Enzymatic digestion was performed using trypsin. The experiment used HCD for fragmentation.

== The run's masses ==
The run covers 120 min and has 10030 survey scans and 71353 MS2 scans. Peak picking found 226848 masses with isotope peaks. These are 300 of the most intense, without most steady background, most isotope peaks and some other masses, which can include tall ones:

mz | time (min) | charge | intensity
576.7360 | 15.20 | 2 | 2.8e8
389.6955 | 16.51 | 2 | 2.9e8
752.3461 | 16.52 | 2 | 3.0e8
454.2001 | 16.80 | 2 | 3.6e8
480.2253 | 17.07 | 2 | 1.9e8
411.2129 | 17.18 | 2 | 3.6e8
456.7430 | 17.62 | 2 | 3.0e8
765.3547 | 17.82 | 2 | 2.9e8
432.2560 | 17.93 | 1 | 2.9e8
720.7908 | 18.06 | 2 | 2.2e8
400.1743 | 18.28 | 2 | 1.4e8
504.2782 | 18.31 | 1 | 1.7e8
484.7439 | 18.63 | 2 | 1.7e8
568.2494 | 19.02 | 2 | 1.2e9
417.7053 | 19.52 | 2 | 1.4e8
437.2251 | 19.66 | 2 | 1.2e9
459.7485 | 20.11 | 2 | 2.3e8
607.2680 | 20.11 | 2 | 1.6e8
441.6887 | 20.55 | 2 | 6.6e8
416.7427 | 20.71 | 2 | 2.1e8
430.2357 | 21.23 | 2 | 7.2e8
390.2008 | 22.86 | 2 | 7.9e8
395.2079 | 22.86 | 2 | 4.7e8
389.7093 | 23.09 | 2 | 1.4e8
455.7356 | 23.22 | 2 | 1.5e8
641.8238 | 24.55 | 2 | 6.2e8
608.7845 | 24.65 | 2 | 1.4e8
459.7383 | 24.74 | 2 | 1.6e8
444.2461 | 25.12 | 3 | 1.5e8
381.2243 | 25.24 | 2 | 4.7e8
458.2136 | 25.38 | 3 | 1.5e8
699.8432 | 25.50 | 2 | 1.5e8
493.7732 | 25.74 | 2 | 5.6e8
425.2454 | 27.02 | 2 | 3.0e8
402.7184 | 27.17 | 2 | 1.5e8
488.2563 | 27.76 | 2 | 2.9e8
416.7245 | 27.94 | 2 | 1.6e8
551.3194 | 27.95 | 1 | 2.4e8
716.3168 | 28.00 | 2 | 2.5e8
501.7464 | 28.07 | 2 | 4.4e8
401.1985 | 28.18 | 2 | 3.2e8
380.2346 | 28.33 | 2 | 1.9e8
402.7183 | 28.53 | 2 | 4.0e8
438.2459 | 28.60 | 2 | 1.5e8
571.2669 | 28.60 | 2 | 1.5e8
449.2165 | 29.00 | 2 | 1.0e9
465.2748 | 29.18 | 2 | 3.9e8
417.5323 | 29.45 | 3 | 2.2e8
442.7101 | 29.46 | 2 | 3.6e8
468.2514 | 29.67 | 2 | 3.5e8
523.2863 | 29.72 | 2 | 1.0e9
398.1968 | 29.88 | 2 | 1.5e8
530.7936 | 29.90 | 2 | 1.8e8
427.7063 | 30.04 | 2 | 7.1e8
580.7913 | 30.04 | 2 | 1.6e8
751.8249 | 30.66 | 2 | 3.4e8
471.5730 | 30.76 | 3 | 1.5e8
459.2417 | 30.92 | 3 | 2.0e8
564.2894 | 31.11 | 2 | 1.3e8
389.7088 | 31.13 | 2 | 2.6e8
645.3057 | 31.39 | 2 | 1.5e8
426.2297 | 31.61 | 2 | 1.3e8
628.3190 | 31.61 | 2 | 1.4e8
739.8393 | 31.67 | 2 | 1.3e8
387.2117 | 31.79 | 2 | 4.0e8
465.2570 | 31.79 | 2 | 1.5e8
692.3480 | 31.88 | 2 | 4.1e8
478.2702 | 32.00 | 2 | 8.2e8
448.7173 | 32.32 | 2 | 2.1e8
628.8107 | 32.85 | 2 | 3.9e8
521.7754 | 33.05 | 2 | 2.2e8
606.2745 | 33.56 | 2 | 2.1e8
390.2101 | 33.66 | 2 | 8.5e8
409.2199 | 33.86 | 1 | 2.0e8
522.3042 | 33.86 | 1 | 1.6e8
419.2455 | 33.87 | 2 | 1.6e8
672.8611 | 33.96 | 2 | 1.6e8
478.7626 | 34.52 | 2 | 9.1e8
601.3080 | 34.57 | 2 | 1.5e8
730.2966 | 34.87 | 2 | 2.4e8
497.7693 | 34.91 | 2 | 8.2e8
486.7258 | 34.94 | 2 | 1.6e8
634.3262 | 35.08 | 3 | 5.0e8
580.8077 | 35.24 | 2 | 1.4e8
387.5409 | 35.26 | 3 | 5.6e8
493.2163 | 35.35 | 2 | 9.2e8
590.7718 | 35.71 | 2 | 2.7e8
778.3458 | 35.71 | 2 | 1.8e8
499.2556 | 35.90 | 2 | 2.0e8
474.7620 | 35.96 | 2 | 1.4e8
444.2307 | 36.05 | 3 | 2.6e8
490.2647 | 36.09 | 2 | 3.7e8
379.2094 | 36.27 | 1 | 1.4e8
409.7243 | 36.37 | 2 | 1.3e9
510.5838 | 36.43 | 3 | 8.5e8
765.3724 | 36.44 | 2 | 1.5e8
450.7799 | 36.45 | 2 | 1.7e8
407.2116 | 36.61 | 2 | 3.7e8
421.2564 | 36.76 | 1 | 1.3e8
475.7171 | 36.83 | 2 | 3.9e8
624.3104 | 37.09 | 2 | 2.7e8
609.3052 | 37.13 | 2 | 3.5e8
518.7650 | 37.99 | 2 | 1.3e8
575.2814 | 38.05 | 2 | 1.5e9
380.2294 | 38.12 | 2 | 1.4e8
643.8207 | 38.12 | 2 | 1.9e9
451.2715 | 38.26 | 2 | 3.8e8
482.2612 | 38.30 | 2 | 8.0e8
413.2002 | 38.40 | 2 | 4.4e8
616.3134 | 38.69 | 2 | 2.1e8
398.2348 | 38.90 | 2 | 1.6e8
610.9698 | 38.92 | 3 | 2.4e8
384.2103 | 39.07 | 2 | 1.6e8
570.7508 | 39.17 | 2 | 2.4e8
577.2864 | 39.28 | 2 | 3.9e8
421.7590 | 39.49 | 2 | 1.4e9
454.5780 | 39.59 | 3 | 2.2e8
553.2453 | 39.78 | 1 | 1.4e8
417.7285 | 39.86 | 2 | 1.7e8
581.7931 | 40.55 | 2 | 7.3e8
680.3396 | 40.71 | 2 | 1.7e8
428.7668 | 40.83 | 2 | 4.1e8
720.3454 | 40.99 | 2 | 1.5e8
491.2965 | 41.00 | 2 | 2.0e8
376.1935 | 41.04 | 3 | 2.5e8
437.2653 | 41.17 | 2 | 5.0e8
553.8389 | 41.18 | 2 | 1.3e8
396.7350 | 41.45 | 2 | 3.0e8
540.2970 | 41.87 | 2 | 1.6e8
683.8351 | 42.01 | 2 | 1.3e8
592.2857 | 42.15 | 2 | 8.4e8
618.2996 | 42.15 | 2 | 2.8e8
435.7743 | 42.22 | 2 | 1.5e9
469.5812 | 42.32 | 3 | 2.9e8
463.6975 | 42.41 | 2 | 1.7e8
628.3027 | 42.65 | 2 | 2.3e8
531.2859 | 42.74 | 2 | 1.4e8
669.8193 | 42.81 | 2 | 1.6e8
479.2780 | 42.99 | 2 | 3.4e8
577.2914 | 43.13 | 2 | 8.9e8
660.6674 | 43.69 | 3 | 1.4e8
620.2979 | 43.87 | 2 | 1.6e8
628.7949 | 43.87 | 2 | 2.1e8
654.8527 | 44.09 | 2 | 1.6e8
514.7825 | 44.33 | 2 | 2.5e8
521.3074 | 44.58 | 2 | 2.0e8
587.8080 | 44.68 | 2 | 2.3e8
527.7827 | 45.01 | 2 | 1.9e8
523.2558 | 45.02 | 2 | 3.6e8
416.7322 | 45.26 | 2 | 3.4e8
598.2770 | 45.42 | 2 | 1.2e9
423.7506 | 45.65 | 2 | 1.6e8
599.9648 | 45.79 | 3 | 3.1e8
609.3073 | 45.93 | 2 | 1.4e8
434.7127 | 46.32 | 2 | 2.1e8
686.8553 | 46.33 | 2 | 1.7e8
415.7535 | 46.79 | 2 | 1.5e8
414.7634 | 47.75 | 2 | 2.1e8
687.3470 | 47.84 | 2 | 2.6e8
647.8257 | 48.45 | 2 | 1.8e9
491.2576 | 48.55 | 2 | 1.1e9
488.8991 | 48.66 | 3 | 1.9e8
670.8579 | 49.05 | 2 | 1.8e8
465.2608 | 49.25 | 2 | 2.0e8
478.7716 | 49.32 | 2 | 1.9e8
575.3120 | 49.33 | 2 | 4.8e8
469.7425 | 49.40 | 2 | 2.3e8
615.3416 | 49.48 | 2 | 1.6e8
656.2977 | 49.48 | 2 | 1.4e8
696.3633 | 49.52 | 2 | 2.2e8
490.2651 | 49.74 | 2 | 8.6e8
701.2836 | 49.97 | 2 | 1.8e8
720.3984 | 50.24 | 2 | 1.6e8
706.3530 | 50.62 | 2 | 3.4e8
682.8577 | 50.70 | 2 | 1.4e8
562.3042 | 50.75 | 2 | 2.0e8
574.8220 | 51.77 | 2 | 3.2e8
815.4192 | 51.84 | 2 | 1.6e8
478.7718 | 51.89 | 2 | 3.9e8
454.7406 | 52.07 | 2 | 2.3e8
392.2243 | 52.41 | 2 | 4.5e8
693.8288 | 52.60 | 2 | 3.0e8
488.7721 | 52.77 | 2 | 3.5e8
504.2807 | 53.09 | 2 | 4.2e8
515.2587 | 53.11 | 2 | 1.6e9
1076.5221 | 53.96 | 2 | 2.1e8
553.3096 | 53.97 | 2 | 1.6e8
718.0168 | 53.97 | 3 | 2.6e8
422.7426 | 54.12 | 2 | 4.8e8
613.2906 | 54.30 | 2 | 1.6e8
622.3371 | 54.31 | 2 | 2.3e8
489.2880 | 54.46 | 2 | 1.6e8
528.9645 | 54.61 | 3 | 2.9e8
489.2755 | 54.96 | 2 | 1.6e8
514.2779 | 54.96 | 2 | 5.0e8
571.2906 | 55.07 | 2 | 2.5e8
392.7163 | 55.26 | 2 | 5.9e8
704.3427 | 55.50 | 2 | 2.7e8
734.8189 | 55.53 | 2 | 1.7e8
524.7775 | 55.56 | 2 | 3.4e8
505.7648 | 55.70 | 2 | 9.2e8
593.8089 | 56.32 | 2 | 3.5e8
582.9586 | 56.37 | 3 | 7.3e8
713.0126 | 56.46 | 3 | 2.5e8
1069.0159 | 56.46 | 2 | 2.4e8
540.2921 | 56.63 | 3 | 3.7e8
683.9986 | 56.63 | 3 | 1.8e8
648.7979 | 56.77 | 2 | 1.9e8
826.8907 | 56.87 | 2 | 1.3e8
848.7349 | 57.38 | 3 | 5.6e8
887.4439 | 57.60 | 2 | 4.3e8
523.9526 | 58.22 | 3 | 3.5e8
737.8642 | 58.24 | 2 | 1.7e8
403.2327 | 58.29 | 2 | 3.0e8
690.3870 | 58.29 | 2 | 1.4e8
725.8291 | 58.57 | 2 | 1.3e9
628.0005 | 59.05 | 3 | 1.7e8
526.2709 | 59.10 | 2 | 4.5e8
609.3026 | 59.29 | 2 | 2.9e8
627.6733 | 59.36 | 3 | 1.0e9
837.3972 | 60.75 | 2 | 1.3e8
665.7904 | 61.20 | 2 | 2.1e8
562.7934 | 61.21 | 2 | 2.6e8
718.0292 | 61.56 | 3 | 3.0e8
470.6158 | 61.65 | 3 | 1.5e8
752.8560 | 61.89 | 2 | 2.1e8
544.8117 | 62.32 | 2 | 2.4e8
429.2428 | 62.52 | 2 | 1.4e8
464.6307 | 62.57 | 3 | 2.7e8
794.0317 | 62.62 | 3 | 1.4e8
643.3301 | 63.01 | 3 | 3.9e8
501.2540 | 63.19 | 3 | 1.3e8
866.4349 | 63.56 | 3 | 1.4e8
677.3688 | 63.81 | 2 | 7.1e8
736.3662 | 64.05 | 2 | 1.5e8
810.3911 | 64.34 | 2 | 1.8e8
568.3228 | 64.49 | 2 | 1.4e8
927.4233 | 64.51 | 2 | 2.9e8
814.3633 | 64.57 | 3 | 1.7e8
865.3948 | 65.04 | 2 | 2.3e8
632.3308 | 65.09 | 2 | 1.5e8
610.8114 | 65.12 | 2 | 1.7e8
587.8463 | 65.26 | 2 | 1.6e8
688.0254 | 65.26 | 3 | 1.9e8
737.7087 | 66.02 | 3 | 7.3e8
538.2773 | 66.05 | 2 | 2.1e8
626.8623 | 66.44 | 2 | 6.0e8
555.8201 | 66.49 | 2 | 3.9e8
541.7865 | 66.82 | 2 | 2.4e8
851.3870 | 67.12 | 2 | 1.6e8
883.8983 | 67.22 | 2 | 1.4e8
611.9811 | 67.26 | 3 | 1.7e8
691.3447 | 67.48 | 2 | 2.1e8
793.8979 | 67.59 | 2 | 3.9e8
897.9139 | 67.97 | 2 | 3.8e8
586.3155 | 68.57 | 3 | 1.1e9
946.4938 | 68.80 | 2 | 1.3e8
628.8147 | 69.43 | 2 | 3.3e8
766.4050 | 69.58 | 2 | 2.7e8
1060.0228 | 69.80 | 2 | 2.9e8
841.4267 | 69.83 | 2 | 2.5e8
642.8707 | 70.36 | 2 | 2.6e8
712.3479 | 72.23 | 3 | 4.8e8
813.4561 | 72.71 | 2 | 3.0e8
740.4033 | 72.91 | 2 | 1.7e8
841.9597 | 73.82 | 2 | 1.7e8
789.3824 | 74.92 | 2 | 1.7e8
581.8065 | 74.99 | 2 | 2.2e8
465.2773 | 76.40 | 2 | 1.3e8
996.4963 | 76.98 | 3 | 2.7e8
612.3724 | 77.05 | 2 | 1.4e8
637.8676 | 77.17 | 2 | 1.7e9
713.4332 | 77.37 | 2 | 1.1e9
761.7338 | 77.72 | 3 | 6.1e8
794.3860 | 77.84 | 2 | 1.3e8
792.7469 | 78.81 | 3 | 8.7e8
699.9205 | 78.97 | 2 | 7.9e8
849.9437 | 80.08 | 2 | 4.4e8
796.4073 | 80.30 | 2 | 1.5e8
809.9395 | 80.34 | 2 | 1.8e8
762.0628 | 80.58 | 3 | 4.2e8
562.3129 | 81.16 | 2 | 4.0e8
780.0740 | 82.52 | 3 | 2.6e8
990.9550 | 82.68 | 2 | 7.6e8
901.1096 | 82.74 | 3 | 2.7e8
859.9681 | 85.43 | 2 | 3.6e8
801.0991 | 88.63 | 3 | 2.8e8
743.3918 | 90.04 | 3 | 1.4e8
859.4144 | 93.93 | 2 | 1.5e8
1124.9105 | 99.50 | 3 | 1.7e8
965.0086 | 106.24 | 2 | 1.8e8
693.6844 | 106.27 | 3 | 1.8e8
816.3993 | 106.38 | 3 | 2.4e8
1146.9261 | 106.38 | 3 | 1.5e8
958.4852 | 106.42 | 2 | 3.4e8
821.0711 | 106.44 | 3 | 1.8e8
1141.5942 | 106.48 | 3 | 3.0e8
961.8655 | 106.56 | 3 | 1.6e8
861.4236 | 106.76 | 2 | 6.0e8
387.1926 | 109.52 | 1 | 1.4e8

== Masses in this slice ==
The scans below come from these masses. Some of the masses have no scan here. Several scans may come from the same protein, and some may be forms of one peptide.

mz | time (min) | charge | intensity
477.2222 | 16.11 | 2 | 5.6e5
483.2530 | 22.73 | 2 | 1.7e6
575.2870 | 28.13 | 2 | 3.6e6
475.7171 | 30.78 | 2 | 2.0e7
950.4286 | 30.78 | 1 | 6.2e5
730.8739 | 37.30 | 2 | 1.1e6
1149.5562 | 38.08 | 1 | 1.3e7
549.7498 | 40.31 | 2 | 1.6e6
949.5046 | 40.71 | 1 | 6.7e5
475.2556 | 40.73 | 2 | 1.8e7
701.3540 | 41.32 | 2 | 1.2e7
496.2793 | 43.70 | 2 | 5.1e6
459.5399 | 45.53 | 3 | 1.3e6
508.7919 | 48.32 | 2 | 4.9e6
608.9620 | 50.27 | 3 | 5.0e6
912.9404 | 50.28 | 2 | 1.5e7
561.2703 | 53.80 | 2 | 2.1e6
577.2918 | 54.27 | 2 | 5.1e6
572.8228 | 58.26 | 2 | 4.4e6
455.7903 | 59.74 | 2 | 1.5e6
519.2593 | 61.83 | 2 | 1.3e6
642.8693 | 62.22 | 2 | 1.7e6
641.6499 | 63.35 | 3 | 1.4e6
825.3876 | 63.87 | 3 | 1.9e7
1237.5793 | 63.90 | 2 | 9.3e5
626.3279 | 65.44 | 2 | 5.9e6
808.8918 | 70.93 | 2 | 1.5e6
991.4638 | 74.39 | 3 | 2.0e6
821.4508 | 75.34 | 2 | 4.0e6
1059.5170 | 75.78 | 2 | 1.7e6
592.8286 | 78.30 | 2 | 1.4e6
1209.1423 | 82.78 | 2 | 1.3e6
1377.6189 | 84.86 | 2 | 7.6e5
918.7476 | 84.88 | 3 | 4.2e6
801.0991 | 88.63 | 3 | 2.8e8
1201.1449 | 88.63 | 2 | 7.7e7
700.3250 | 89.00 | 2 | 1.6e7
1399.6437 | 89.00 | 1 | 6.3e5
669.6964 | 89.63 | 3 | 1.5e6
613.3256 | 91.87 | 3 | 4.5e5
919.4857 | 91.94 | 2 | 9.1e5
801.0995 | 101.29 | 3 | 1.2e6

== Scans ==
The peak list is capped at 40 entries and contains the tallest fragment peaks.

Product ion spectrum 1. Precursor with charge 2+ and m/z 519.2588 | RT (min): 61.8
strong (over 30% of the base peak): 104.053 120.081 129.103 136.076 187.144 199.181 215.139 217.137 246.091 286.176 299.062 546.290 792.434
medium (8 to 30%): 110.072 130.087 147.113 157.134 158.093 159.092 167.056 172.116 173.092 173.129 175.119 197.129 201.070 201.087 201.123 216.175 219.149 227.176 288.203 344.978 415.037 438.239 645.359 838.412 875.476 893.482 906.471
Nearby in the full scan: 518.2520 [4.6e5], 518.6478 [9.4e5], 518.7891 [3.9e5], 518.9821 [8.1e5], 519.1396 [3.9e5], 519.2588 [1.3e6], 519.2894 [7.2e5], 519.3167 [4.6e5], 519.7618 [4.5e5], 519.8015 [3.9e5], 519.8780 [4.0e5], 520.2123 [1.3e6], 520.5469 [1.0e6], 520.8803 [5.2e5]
Annotation: immonium F (120.08), immonium M (104.05), y6 (792.43), y4 (546.29), b2 (246.09), y1 (175.12), y5 (645.36), y1-NH3 (158.09), y2 (288.20), y7 (906.47)
Peptide call: MNFVEELR
Estimated confidence: firm

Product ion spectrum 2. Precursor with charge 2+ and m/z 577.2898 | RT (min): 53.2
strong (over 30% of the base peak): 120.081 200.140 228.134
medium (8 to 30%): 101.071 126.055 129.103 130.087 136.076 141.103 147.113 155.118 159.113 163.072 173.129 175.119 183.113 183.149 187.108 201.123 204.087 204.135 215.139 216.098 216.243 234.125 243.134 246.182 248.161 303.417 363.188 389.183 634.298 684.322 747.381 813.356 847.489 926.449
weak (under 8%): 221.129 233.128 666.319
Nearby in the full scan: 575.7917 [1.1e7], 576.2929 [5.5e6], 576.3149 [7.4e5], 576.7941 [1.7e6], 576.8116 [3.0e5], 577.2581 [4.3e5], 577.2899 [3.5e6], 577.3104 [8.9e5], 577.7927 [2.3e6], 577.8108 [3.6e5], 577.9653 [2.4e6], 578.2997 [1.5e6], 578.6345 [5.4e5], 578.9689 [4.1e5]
Annotation: a2 (200.14), b2 (228.13), y8 (926.45), immonium Y (136.08), y1-H2O (129.10), y7 (813.36), y2 (248.16), y1 (147.11), y6 (684.32), y1-NH3 (130.09), LE-CO internal (215.14), y3 (363.19), LE internal (243.13)
Peptide call: NILEASYDTK
Estimated confidence: firm

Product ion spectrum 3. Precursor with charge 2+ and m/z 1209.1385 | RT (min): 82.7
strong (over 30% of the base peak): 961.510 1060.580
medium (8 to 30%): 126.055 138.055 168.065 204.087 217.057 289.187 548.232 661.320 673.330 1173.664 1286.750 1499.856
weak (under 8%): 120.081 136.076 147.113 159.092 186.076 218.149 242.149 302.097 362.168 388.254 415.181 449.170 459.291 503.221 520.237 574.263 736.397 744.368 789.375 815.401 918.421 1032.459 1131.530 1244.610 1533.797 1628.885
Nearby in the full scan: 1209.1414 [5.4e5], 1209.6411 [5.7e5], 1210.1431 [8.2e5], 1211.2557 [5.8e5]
Annotation: y9 (961.51), y10 (1060.58), y12 (1286.75), y11 (1173.66), P(ox)QNFAV internal (673.33), b5 (548.23), b6 (661.32), y15 (1499.86), y3 (289.19), P(ox)QNF internal (503.22), P(ox)QNFA internal (574.26), b10 (1032.46), b8 (918.42), y4 (388.25), b11 (1131.53), DGE internal (302.10), DGEL internal (415.18), b7 (789.38), b12 (1244.61), y16 (1628.89), immonium F (120.08), LQ internal (242.15), a5 (520.24), y5 (459.29), y1 (147.11), b3 (362.17), y2 (218.15)
Peptide call: VFDGELQEGGVLIVP(ox)QNFAVAAK
Estimated confidence: tentative

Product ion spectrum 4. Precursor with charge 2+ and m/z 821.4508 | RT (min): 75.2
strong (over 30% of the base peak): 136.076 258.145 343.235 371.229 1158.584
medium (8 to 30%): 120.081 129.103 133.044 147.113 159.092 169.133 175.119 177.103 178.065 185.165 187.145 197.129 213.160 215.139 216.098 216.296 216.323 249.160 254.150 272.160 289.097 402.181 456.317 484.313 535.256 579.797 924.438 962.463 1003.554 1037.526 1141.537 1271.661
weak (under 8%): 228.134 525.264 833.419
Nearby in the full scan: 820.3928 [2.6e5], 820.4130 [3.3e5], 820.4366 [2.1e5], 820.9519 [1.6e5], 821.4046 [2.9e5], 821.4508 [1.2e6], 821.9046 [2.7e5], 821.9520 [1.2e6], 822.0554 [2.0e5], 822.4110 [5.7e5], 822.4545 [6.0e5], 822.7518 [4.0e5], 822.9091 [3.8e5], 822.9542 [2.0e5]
Annotation: nothing assigned
Peptide call: no confident match

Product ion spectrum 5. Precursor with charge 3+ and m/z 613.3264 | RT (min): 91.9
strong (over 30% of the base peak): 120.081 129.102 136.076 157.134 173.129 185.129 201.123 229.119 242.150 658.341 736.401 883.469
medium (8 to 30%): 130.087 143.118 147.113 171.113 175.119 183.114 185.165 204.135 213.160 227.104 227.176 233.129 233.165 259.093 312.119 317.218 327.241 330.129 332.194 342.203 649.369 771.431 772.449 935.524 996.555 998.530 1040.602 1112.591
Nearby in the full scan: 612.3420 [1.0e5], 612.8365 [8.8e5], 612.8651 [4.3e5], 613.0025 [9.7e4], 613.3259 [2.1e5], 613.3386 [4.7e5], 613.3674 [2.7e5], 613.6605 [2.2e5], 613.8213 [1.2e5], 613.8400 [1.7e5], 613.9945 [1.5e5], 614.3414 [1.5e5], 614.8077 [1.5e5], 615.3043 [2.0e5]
Annotation: immonium Y (136.08), b2 (201.12), a2 (173.13), y1-H2O (129.10), y1 (147.11), y8 (935.52), y7 (772.45), EEA internal (330.13), y3 (317.22), b2-H2O (183.11), y1-NH3 (130.09), EEA-H2O internal (312.12)
Peptide call: SIEEALPYYENVLGLK
Estimated confidence: good

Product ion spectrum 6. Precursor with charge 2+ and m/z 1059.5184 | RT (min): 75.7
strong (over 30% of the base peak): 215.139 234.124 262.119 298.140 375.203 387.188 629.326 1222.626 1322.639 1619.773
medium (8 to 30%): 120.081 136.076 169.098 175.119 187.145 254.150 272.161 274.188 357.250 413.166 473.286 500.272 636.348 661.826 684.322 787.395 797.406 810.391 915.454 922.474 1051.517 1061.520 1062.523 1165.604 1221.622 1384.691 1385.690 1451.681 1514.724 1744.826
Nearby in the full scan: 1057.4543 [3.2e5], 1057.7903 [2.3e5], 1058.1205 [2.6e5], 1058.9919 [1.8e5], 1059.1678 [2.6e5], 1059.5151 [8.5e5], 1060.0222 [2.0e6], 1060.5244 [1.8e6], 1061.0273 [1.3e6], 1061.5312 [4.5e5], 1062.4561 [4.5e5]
Annotation: b13-NH3 (1322.64), y1 (175.12), b2-H2O (169.10), b9 (915.45), b13-NH3++ (661.83)
Peptide call: VSDRVVGSDPNVNSM(ox)EIQR
Estimated confidence: speculative

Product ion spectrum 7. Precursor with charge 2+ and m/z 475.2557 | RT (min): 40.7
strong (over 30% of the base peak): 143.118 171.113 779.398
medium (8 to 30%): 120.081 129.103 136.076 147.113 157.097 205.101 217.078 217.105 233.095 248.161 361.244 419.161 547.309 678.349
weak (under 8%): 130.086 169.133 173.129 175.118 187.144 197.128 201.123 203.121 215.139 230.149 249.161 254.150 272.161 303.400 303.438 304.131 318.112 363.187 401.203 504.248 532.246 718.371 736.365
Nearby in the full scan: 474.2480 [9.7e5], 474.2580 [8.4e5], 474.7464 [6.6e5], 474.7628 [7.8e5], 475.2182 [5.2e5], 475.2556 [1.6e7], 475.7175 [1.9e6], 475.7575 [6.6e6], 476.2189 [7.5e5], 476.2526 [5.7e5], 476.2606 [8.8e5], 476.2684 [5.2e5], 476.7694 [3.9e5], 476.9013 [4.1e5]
Annotation: a2 (143.12), y7 (779.40), b2 (171.11), y5 (547.31), y2 (248.16), y1 (147.11), TMAD internal (419.16), y6 (678.35), TM-CO internal (205.10), TM internal (233.10), y3 (361.24), y1-H2O (129.10), b3 (272.16), VT internal (201.12), IT-CO internal (187.14), y1-NH3 (130.09), y2-H2O (230.15), MAD internal (318.11), IT internal (215.14), TMA internal (304.13), ADIT internal (401.20), VT-CO internal (173.13), b3-H2O (254.15), IT-H2O internal (197.13)
Peptide call: AVTMADITK
Estimated confidence: firm

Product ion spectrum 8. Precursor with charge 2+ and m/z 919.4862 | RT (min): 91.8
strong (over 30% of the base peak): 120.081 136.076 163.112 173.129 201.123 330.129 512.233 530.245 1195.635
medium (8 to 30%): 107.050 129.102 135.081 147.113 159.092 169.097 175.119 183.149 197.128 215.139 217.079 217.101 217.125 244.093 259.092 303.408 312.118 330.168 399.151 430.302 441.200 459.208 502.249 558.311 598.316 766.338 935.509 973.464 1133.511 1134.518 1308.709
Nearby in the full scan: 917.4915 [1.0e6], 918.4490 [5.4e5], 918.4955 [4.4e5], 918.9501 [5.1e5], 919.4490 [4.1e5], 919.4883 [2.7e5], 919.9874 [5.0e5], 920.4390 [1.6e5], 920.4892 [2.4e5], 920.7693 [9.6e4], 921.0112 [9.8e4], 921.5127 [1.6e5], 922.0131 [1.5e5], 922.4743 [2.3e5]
Same neutral mass as scan 5, at another charge and at about the same time. Recurring here: scan 5's b2, y1 and y8.
Annotation: y10 (1195.64), immonium Y (136.08), EEA internal (330.13), a2 (173.13), b2 (201.12), b5-H2O (512.23), b5 (530.25), b4 (459.21), EE internal (259.09), y1 (147.11), EN internal (244.09), EEA-H2O internal (312.12), y1-H2O (129.10), y11 (1308.71), b3 (330.17), b4-H2O (441.20), PYYENV internal (766.34), y10++ (598.32), a5 (502.25), y4 (430.30), y8 (935.51)
Peptide call: SIEEALPYYENVLGLK
Estimated confidence: firm

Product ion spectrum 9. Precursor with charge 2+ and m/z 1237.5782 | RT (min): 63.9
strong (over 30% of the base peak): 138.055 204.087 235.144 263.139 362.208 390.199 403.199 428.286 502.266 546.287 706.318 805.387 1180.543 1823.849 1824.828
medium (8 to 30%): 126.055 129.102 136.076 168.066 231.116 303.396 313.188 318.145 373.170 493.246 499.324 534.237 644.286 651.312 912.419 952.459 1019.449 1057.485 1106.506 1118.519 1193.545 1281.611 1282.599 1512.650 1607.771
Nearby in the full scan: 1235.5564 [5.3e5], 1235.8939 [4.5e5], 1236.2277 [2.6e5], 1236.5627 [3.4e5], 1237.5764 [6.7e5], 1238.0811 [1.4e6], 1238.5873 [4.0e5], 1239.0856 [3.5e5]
Annotation: b2 (263.14), b3 (362.21), y3 (390.20), y6 (706.32), y16 (1823.85), y10 (1180.54), a2 (235.14), y5 (546.29), y7 (805.39), y16++ (912.42), y8 (952.46), immonium Y (136.08), y1-H2O (129.10), PSK internal (313.19), y3-NH3 (373.17), y11 (1281.61), b11 (1193.55), PSKDDT internal (644.29), b4 (493.25), b6 (651.31), y20++ (1106.51), VM internal (231.12), VMS internal (318.15)
Peptide call: YVVMSAPSKDDTPMFVC(cam)GVNEK
Estimated confidence: firm

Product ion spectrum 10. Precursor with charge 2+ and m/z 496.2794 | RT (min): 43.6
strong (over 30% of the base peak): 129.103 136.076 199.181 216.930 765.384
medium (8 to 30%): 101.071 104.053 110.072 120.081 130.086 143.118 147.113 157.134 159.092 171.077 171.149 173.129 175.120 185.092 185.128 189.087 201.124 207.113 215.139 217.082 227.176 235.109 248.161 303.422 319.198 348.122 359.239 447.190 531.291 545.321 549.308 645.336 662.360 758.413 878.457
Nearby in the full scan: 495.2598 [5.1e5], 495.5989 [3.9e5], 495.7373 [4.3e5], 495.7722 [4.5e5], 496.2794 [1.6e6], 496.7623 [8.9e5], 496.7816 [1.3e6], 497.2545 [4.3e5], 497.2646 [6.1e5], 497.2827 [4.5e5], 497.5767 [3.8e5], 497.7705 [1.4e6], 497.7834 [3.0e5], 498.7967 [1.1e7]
Annotation: a2 (199.18), y7 (765.38), y1-H2O (129.10), y1 (147.11), y4-NH3++ (201.12), b2 (227.18), y3 (319.20), y1-NH3 (130.09), SEM internal (348.12), y2 (248.16), immonium M (104.05), y5 (549.31), SEMV internal (447.19)
Peptide call: LLSEMVATK
Estimated confidence: firm

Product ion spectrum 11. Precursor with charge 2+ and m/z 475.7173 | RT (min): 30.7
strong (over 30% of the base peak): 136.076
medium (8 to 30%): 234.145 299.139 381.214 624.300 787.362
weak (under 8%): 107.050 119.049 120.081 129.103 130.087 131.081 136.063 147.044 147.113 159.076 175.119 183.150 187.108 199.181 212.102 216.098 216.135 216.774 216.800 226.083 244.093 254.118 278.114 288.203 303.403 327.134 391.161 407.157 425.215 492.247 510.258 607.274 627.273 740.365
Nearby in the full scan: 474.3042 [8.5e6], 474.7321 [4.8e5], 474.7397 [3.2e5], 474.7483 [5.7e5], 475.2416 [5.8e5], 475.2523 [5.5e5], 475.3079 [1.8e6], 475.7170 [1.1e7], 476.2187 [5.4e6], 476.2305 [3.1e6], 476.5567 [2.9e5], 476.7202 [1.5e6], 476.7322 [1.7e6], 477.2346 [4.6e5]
Annotation: immonium Y (136.08), a2 (299.14), y5 (624.30), y6 (787.36), y2 (234.15), y3 (381.21), NE internal (244.09), immonium F (120.08), y1-H2O (129.10), y1 (147.11), YNE internal (407.16), NEF internal (391.16), y5-NH3 (607.27), y4 (510.26), y1-NH3 (130.09), y4-H2O (492.25), YN internal (278.11), b2 (327.13), y2-H2O (216.14), NE-CO internal (216.10), NE-H2O internal (226.08)
Peptide call: YYNEFSK
Estimated confidence: firm

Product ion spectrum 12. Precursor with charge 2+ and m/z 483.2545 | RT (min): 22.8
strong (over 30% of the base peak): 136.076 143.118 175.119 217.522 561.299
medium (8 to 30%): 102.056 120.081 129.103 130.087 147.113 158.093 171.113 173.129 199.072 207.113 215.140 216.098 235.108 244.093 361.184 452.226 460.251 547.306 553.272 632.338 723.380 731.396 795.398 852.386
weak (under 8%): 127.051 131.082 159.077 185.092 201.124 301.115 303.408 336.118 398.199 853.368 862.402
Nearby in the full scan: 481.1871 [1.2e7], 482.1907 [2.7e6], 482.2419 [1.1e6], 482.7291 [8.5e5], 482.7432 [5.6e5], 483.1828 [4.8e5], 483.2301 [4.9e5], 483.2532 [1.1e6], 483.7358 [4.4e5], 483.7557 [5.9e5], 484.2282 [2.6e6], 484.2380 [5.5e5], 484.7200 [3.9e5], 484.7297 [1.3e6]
Against scan 7, the neutral mass is about 16.00 Da heavier. The peaks in common include that scan's b2, y1 and y5. Shifted by that mass: that scan's y7 to 795.40.
Annotation: a2 (143.12), y7 (795.40), y1-H2O (129.10), b2 (171.11), y1 (147.11), y7-CH4SO (731.40), y5 (547.31), y1-NH3 (130.09), y7++ (398.20)
Peptide call: AVTM(ox)ADITK
Estimated confidence: good

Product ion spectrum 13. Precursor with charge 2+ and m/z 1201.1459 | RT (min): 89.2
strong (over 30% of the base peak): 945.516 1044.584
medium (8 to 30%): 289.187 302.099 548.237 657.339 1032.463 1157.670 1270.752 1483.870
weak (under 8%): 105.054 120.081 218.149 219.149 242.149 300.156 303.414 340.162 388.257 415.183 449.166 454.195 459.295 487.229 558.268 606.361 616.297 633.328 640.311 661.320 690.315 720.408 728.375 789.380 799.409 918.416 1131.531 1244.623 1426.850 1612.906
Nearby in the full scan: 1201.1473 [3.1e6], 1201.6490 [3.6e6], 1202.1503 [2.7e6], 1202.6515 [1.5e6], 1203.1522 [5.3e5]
Annotation: y9 (945.52), y10 (1044.58), y12 (1270.75), y11 (1157.67), y15 (1483.87), y3 (289.19), PQNFAV internal (657.34), DGE internal (302.10), b5 (548.24), b10 (1032.46), PQNFA internal (558.27), y16 (1612.91), b11 (1131.53), y5 (459.30), b6 (661.32), DGEL internal (415.18), b8 (918.42), FDGE internal (449.17), PQNF internal (487.23), y4 (388.26), b7 (789.38), LQ internal (242.15), PQN internal (340.16), y6 (606.36), b12 (1244.62), y7 (720.41), a2 (219.15), y14 (1426.85), y2 (218.15), GEL internal (300.16), a6 (633.33), immonium F (120.08)
Peptide call: VFDGELQEGGVLIVPQNFAVAAK
Estimated confidence: firm

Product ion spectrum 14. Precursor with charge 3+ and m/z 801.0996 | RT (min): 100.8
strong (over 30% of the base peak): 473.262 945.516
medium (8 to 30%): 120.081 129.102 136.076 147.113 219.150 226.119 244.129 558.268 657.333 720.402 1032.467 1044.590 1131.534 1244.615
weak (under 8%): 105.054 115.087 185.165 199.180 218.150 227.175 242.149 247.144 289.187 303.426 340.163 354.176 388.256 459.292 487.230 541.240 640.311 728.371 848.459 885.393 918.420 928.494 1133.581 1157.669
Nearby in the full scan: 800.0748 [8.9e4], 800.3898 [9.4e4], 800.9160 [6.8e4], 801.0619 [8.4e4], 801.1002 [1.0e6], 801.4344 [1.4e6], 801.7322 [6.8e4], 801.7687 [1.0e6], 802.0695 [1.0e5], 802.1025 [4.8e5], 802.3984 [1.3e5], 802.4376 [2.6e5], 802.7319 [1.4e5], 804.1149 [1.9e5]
Same neutral mass as scan 13, in a different charge state, but 12 min later. Recurring here: that scan's y2, y3, y4, y5, y7, y9, y10 and y11.
Annotation: y9 (945.52), y9++ (473.26), b11 (1131.53), immonium F (120.08), b10 (1032.47), PQ internal (226.12), y10 (1044.59), b12 (1244.62), PQNFA internal (558.27), PQNFAV internal (657.33), a2 (219.15), y7 (720.40), y1 (147.11), y1-H2O (129.10), PQN internal (340.16), LQ internal (242.15), y11 (1157.67), LI-CO internal (199.18), PQNF internal (487.23), LI internal (227.18), y3 (289.19), y5 (459.29), y4 (388.26), y8 (848.46), y9-NH3 (928.49), b2 (247.14), y2 (218.15), b8 (918.42)
Peptide call: VFDGELQEGGVLIVPQNFAVAAK
Estimated confidence: firm

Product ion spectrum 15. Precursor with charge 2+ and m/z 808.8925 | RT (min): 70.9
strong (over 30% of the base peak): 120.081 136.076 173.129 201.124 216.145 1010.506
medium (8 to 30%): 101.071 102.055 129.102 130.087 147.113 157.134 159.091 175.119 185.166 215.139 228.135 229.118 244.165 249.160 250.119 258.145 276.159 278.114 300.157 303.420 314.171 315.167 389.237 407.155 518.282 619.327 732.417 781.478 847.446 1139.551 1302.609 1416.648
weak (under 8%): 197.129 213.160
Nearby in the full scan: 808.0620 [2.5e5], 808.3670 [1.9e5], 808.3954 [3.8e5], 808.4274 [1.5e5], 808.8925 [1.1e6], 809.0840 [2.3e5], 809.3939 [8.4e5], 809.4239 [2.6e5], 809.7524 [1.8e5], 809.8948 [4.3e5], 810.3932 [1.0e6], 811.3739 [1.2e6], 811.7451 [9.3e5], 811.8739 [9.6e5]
Annotation: a2 (173.13), immonium Y (136.08), b2 (201.12), y8 (1010.51), NY-CO internal (250.12), y9 (1139.55), b3 (315.17), y1 (147.11), y1-H2O (129.10), y7 (847.45), NY internal (278.11), LN internal (228.14), y10 (1302.61), y5 (619.33), y1-NH3 (130.09), immonium E (102.06), y4 (518.28), y6 (732.42), y11 (1416.65), LT internal (215.14), DL internal (229.12), NYE internal (407.16), y2-H2O (258.15), y3 (389.24), y2 (276.16), LT-H2O internal (197.13)
Peptide call: SLNYEYDLTELEK
Estimated confidence: firm

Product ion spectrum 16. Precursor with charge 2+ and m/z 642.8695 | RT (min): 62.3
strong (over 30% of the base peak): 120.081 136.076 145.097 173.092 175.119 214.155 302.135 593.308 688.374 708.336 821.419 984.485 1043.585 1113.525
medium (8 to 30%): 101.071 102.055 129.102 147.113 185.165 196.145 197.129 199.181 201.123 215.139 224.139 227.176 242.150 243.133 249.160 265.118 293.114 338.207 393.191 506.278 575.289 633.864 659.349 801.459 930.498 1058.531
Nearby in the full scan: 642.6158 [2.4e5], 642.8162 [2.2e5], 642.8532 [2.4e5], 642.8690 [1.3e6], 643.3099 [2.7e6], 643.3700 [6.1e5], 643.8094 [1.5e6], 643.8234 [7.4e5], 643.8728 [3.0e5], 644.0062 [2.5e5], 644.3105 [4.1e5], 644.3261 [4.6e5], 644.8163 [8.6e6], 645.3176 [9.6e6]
Annotation: a2 (214.16), y9 (1043.59), y1 (175.12), y6 (688.37), y5 (575.29), y8 (930.50), b2 (242.15), y7 (801.46), immonium E (102.06), a1 (101.07), b2-H2O (224.14), prec-H2O++ (633.86), b3-NH3 (338.21)
Peptide call: QILEIISQNAR
Estimated confidence: firm

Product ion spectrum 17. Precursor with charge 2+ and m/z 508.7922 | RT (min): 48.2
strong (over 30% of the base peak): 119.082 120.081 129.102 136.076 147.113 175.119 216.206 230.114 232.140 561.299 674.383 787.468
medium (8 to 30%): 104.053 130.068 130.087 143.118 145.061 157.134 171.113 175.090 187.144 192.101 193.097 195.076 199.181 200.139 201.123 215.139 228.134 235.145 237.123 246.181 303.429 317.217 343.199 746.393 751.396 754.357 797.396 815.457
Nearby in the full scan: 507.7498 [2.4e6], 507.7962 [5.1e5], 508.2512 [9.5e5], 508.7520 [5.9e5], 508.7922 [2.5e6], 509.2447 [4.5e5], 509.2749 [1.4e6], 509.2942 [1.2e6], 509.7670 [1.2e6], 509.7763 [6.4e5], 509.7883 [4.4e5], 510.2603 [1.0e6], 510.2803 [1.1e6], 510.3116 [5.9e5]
Annotation: b2 (230.11), y7 (787.47), y5 (561.30), y2 (232.14), y6 (674.38), y1 (175.12), b3 (343.20)
Peptide call: TQLITIDGR
Estimated confidence: firm

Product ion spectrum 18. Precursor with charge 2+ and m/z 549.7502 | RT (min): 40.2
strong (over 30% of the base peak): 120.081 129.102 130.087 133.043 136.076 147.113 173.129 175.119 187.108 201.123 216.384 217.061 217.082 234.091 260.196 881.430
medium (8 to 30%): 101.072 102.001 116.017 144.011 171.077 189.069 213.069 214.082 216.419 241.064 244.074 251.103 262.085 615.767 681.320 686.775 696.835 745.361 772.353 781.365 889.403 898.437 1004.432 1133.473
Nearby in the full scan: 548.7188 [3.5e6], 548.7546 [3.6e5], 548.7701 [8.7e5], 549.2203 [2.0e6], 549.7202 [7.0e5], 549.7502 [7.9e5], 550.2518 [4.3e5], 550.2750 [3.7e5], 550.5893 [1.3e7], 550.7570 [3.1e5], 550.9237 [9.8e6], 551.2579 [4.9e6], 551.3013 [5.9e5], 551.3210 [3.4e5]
Annotation: immonium C(cam) (133.04), immonium Y (136.08), y7 (881.43), y1 (175.12), y5 (681.32)
Peptide call: GC(cam)SIEDVYR
Estimated confidence: tentative

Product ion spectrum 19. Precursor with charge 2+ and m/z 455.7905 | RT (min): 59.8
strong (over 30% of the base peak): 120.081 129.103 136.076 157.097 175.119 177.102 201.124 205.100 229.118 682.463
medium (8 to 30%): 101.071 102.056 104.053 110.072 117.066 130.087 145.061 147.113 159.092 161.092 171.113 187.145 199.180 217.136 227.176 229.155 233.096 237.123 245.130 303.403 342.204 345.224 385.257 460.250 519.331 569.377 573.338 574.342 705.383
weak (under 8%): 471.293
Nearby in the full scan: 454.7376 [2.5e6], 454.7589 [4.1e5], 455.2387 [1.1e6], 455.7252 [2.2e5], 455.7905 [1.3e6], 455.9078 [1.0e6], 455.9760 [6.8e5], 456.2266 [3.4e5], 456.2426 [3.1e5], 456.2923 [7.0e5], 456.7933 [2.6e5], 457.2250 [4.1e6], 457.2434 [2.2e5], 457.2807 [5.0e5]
Annotation: b2 (229.12), a2 (201.12), y6 (682.46), y1 (175.12), y5 (569.38), y3 (385.26), b3 (342.20), immonium E (102.06)
Peptide call: VELLAPIR
Estimated confidence: good

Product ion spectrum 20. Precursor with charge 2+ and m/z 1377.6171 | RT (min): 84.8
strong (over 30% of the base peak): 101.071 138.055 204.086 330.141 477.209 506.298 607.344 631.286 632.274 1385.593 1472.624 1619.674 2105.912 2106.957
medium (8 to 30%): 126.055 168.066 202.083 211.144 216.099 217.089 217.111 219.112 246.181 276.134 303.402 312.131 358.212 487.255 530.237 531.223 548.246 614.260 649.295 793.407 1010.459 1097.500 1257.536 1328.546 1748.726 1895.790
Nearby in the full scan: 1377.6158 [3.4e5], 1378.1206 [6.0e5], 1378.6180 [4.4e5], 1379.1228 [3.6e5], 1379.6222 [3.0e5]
Annotation: y4 (506.30), b3 (330.14), immonium Q (101.07), b4 (477.21), y19 (2105.91), y15 (1619.67), b6-NH3 (632.27), y14 (1472.62), y5 (607.34), b6-H2O (631.29), y13 (1385.59), y11 (1257.54), b5 (548.25), y9 (1010.46), b6 (649.30), b3-H2O (312.13), y10 (1097.50), y16 (1748.73), SQ internal (216.10), y2 (246.18), b5-NH3 (531.22), b2 (202.08), PLFE internal (487.26), QF internal (276.13), FA internal (219.11), b5-H2O (530.24), y7 (793.41), y17 (1895.79), PL internal (211.14), PLF internal (358.21), y12 (1328.55)
Peptide call: NSQFATPLFEFSGAC(cam)SGC(cam)GETPYVK
Estimated confidence: firm

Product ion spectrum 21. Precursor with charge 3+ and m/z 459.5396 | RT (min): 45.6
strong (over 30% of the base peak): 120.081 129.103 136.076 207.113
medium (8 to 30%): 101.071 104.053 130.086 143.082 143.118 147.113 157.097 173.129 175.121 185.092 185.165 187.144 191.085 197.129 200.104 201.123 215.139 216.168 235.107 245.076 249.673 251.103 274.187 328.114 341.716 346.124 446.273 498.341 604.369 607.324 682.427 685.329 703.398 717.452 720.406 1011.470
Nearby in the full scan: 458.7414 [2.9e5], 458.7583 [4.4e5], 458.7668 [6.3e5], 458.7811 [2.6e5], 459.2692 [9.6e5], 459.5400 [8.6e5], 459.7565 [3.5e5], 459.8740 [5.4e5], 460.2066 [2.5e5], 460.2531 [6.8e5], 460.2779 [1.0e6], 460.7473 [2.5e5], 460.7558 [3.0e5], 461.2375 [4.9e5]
Annotation: immonium F (120.08), immonium Y (136.08), a2 (207.11), y1-H2O (129.10), y1 (147.11), y1-NH3 (130.09), immonium M (104.05), b2 (235.11), y8 (1011.47)
Peptide call: FSMDYDKDIDK
Estimated confidence: good

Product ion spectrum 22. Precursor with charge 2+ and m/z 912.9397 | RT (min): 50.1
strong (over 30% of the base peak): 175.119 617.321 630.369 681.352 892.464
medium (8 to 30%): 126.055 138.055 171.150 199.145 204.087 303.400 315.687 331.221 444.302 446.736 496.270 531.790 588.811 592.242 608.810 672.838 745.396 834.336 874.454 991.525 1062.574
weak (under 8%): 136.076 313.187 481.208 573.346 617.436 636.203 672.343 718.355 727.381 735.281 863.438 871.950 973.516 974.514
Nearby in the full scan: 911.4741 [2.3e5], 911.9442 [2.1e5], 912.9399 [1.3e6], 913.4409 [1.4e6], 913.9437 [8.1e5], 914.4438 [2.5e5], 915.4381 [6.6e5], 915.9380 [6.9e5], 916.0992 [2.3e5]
Annotation: y11++ (617.32), y1 (175.12), y7 (892.46), y12++ (681.35), y5 (630.37), y9++ (531.79), y6 (745.40), y10++ (588.81), y7-H2O (874.45), y12-NH3++ (672.84), y8++ (496.27), b5 (592.24), y3 (444.30), a2 (171.15), y8 (991.53), b8 (834.34), y2 (331.22), b2 (199.15), y9 (1062.57), y11-NH3++ (608.81), y6-H2O (727.38), y8-NH3 (974.51), b3 (313.19), y8-H2O (973.52), y12-H2O++ (672.34), y4 (573.35)
Peptide call: VVNC(triox)QGNAVFDGELRR
Estimated confidence: good

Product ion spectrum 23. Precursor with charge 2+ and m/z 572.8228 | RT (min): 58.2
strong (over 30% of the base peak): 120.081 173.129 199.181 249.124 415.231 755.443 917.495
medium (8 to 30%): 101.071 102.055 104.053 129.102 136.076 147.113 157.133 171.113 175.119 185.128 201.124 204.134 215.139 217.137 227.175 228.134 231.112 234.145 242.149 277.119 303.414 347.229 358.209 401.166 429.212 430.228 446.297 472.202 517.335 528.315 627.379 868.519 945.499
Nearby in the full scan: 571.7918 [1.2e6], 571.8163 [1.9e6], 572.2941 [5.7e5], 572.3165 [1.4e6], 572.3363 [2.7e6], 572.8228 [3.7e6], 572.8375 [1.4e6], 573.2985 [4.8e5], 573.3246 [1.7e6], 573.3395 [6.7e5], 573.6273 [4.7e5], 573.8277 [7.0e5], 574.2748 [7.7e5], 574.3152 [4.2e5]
Annotation: y5 (415.23), a2 (249.12), y9 (755.44), immonium F (120.08), b2 (277.12), y6 (528.32), y4 (358.21), y1-H2O (129.10), y1 (147.11), y7 (627.38), b4-H2O (429.21), IGA internal (242.15), a1 (102.06), y2 (204.13), y10 (868.52), GAV internal (228.13)
Peptide call: EFIGAVIGPGGK
Estimated confidence: firm

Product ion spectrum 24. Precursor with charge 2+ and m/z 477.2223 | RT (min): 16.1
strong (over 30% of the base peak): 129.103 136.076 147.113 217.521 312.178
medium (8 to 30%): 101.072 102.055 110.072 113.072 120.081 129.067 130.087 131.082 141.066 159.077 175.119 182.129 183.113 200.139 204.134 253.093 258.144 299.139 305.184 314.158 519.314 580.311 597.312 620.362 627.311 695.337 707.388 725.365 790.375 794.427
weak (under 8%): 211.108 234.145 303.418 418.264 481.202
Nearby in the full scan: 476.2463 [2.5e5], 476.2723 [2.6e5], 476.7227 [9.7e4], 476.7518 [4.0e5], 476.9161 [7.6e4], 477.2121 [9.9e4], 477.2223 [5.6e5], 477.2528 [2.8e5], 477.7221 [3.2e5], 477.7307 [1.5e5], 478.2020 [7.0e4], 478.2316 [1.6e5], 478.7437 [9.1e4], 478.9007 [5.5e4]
Annotation: immonium Y (136.08), y1-H2O (129.10), y1 (147.11), immonium H (110.07), y1-NH3 (130.09), a2 (299.14), y5 (627.31), immonium E (102.06), y2-H2O (258.14), y5++ (314.16), y6 (790.38), HDVE internal (481.20)
Peptide call: YYHDVEK
Estimated confidence: good

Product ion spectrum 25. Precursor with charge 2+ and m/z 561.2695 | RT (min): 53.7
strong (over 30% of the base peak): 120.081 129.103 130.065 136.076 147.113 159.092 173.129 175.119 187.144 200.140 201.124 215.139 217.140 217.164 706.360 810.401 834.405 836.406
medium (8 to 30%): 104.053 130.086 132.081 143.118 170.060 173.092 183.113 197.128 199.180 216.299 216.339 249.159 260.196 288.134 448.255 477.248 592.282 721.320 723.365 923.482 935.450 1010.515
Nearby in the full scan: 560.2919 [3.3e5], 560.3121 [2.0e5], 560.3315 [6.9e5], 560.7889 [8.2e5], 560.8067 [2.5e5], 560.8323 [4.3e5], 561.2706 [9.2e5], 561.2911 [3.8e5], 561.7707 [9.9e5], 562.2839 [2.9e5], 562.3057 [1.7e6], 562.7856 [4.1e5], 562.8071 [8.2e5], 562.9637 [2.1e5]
Annotation: immonium W (159.09), y1-H2O (129.10), y1 (147.11), y7 (834.41), y4 (477.25), y1-NH3 (130.09), y6 (721.32), y8 (935.45), y2 (260.20), y5 (592.28), b2 (288.13)
Peptide call: WTIEDGC(cam)IK
Estimated confidence: firm

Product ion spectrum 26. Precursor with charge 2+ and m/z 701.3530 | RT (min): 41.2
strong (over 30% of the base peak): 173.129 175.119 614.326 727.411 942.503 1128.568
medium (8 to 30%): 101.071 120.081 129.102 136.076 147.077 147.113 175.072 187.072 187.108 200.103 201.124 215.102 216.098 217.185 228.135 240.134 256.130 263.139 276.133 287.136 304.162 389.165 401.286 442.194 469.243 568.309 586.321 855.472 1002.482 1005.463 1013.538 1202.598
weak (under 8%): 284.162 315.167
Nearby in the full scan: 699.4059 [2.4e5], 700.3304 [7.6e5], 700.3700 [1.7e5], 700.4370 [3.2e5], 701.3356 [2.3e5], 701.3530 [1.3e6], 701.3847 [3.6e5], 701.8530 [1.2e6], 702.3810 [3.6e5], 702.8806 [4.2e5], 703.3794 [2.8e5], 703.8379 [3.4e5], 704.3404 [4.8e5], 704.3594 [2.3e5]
Annotation: y5 (614.33), y8 (942.50), y6 (727.41), y10 (1128.57), y1 (175.12), y9 (1013.54), y7 (855.47), b2 (175.07), b3-H2O (256.13), immonium Q (101.07), b4 (389.17), SQ internal (216.10), a2 (147.08), SV internal (187.11), y2-NH3 (287.14), DA internal (187.07), b5-H2O (442.19), y2 (304.16), VD internal (215.10)
Peptide call: SSVDASQLPNVER
Estimated confidence: firm

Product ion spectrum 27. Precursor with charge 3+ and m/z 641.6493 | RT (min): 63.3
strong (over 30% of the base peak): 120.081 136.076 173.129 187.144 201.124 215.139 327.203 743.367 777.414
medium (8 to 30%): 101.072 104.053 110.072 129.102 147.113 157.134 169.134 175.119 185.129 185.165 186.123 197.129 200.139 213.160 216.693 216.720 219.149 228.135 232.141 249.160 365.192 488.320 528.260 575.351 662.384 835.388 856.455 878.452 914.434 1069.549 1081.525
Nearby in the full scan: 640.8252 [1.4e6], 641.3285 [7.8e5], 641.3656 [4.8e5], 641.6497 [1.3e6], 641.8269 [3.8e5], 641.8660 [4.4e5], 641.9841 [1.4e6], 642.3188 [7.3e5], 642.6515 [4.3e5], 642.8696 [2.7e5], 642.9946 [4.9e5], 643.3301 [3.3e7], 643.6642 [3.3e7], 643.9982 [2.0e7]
Annotation: a2 (187.14), SL-CO internal (173.13), immonium Y (136.08), SL internal (201.12), y7 (777.41), b2 (215.14), y6 (662.38), y1 (175.12), y5 (575.35), immonium H (110.07), IN-CO internal (200.14), b8 (914.43), y4 (488.32), immonium M (104.05), IN internal (228.14), y8 (878.45), NLH internal (365.19), b2-H2O (197.13), NLHY internal (528.26)
Peptide call: TINLHYGDMTDSSSLIR
Estimated confidence: firm

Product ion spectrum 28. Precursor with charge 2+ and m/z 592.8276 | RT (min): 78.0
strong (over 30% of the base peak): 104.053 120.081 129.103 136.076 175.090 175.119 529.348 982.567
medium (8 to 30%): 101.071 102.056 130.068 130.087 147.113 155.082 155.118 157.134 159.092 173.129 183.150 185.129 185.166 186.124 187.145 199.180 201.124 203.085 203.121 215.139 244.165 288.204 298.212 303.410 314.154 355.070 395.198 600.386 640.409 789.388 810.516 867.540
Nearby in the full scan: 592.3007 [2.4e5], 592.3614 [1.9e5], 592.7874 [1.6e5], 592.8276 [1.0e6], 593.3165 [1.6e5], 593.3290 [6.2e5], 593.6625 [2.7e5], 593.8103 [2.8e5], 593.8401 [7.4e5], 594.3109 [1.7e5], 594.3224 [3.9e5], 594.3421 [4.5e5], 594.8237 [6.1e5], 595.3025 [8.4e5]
Annotation: immonium M (104.05), a2 (175.09), y5 (529.35), y10 (982.57), y1 (175.12), y6 (600.39), y9 (867.54), y8 (810.52), b2 (203.09), LLA internal (298.21)
Peptide call: MADGPLAGLLAR
Estimated confidence: firm

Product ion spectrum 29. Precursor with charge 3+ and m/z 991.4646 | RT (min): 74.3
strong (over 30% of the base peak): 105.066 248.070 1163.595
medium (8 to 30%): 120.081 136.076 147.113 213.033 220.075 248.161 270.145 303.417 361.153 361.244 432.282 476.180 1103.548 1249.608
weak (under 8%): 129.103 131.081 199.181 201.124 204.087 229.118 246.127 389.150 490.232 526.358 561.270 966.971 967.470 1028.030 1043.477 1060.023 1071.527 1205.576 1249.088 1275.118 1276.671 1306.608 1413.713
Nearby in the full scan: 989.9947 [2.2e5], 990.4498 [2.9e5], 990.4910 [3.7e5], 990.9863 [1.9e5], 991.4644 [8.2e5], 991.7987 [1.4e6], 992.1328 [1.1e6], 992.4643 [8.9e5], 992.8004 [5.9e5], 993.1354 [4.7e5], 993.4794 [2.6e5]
Annotation: b2 (248.07), y10 (1163.60), a2 (220.08), y4 (432.28), y2 (248.16), b3 (361.15), b4 (476.18), y3 (361.24), y20++ (1103.55), immonium Y (136.08), y1 (147.11), immonium F (120.08), ID-CO internal (201.12), y1-H2O (129.10), y17++ iso1 (967.47), y23++ (1249.09), y24++ (1306.61), C(cam)ID internal (389.15), y11 (1276.67), y22++ (1205.58), y19++ (1060.02), y17++ (966.97), y19-CH4SO++ (1028.03), ID internal (229.12)
Peptide call: SC(cam)IDSGFSSVM(ox)IDGSHLPYEENVALTK
Estimated confidence: firm

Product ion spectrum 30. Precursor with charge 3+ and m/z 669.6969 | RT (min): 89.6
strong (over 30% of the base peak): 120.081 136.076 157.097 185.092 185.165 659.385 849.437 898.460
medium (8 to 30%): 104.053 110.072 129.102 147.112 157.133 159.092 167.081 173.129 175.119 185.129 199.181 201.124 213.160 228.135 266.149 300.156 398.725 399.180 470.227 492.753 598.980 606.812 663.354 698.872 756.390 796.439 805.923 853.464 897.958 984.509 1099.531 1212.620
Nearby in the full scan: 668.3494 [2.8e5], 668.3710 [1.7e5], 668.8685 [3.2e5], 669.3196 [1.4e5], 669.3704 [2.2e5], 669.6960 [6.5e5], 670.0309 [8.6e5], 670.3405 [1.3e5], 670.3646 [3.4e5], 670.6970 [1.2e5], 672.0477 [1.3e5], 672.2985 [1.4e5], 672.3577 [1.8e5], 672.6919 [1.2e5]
Annotation: a2 (185.17), PS internal (185.09), y6 (659.39), GV internal (157.10), y16++ (849.44), y17++ iso1 (898.46), y1 (175.12), b2 (213.16), y8 (853.46), y10 (1099.53), y7 (796.44), y9 (984.51), y14++ (756.39), y17++ (897.96), y17+++ (598.98), AL-CO internal (157.13), y11 (1212.62), AL internal (185.13), PS-H2O internal (167.08), y15++ (805.92), NL internal (228.14), immonium H (110.07), y9++ (492.75), immonium M (104.05), GV-CO internal (129.10), DAL internal (300.16), y11++ (606.81), y12++ (663.35), y13++ (698.87), PSVDA internal (470.23), y7++ (398.73)
Peptide call: LVPSVDALLDMGHGVNLTR
Estimated confidence: firm

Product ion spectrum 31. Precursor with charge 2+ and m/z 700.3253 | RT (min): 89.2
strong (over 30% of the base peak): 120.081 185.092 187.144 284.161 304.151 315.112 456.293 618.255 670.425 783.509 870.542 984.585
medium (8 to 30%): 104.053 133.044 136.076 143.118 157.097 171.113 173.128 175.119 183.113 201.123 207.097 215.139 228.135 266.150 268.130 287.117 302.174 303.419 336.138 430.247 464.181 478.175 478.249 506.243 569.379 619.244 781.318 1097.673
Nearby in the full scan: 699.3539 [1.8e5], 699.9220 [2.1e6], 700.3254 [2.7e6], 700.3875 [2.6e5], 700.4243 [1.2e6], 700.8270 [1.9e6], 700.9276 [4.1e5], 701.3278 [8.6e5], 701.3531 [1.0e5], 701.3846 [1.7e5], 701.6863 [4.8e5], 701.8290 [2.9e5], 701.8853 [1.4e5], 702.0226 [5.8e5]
Annotation: PGC(cam) internal (315.11), y3 (304.15), y6 (618.26), immonium F (120.08), a2 (143.12), immonium Y (136.08), y7 (781.32), YPGC(cam) internal (478.18), b5 (506.24), immonium C(cam) (133.04), y4 (464.18), a5 (478.25), FGM internal (336.14), b2 (171.11), immonium M (104.05), y2 (207.10)
Peptide call: GIFGMIYPGC(cam)PST
Estimated confidence: firm

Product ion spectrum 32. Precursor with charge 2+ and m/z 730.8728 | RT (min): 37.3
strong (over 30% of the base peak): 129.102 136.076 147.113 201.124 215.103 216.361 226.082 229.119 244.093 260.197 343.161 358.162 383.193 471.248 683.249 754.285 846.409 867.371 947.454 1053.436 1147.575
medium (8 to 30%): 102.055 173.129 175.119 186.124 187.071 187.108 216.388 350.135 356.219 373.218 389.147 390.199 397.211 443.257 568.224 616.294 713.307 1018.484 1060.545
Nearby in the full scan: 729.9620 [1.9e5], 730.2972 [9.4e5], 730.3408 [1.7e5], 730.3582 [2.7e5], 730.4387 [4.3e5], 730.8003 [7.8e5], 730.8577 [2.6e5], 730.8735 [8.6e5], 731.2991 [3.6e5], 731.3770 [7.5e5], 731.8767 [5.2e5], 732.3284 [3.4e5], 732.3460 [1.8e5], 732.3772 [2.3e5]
Annotation: y9 (947.45), y8 (846.41), b2 (215.10), b4-H2O (383.19), y11 (1147.58), y1 (175.12), a2 (187.11), y10 (1060.55), y3 (373.22)
Peptide call: VDVSITGNSTNPTR
Estimated confidence: firm

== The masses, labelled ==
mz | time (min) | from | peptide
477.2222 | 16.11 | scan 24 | YYHDVEK
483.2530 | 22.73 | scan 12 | AVTM(ox)ADITK
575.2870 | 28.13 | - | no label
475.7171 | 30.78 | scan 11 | YYNEFSK
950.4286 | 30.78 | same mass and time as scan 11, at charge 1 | YYNEFSK
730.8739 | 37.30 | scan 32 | VDVSITGNSTNPTR
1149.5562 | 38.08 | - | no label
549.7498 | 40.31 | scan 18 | GC(cam)SIEDVYR (uncertain)
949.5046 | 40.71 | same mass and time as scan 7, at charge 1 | AVTMADITK
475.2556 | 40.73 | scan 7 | AVTMADITK
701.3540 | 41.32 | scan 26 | SSVDASQLPNVER
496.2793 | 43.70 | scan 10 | LLSEMVATK
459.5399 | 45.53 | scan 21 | FSMDYDKDIDK
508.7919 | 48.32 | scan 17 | TQLITIDGR
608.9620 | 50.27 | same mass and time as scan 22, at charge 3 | VVNC(triox)QGNAVFDGELRR
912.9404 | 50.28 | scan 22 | VVNC(triox)QGNAVFDGELRR
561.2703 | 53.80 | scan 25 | WTIEDGC(cam)IK
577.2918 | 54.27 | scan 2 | NILEASYDTK
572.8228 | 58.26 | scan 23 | EFIGAVIGPGGK
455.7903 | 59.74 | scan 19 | VELLAPIR
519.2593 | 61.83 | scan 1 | MNFVEELR
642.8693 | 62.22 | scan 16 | QILEIISQNAR
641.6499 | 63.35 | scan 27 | TINLHYGDMTDSSSLIR
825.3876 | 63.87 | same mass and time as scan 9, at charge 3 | YVVMSAPSKDDTPMFVC(cam)GVNEK
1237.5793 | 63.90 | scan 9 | YVVMSAPSKDDTPMFVC(cam)GVNEK
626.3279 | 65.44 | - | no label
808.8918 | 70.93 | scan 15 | SLNYEYDLTELEK
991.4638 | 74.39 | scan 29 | SC(cam)IDSGFSSVM(ox)IDGSHLPYEENVALTK
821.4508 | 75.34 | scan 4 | no label
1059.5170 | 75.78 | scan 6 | VSDRVVGSDPNVNSM(ox)EIQR (only a guess)
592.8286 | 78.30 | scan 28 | MADGPLAGLLAR
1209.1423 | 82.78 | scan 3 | VFDGELQEGGVLIVP(ox)QNFAVAAK (only a guess)
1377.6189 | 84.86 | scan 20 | NSQFATPLFEFSGAC(cam)SGC(cam)GETPYVK
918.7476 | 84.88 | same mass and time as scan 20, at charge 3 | NSQFATPLFEFSGAC(cam)SGC(cam)GETPYVK
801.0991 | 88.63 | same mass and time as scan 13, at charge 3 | VFDGELQEGGVLIVPQNFAVAAK
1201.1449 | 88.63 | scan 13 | VFDGELQEGGVLIVPQNFAVAAK
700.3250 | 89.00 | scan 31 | GIFGMIYPGC(cam)PST
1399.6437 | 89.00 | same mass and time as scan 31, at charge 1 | GIFGMIYPGC(cam)PST
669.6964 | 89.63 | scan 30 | LVPSVDALLDMGHGVNLTR
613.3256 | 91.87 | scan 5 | SIEEALPYYENVLGLK
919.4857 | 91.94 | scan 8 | SIEEALPYYENVLGLK
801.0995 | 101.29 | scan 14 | VFDGELQEGGVLIVPQNFAVAAK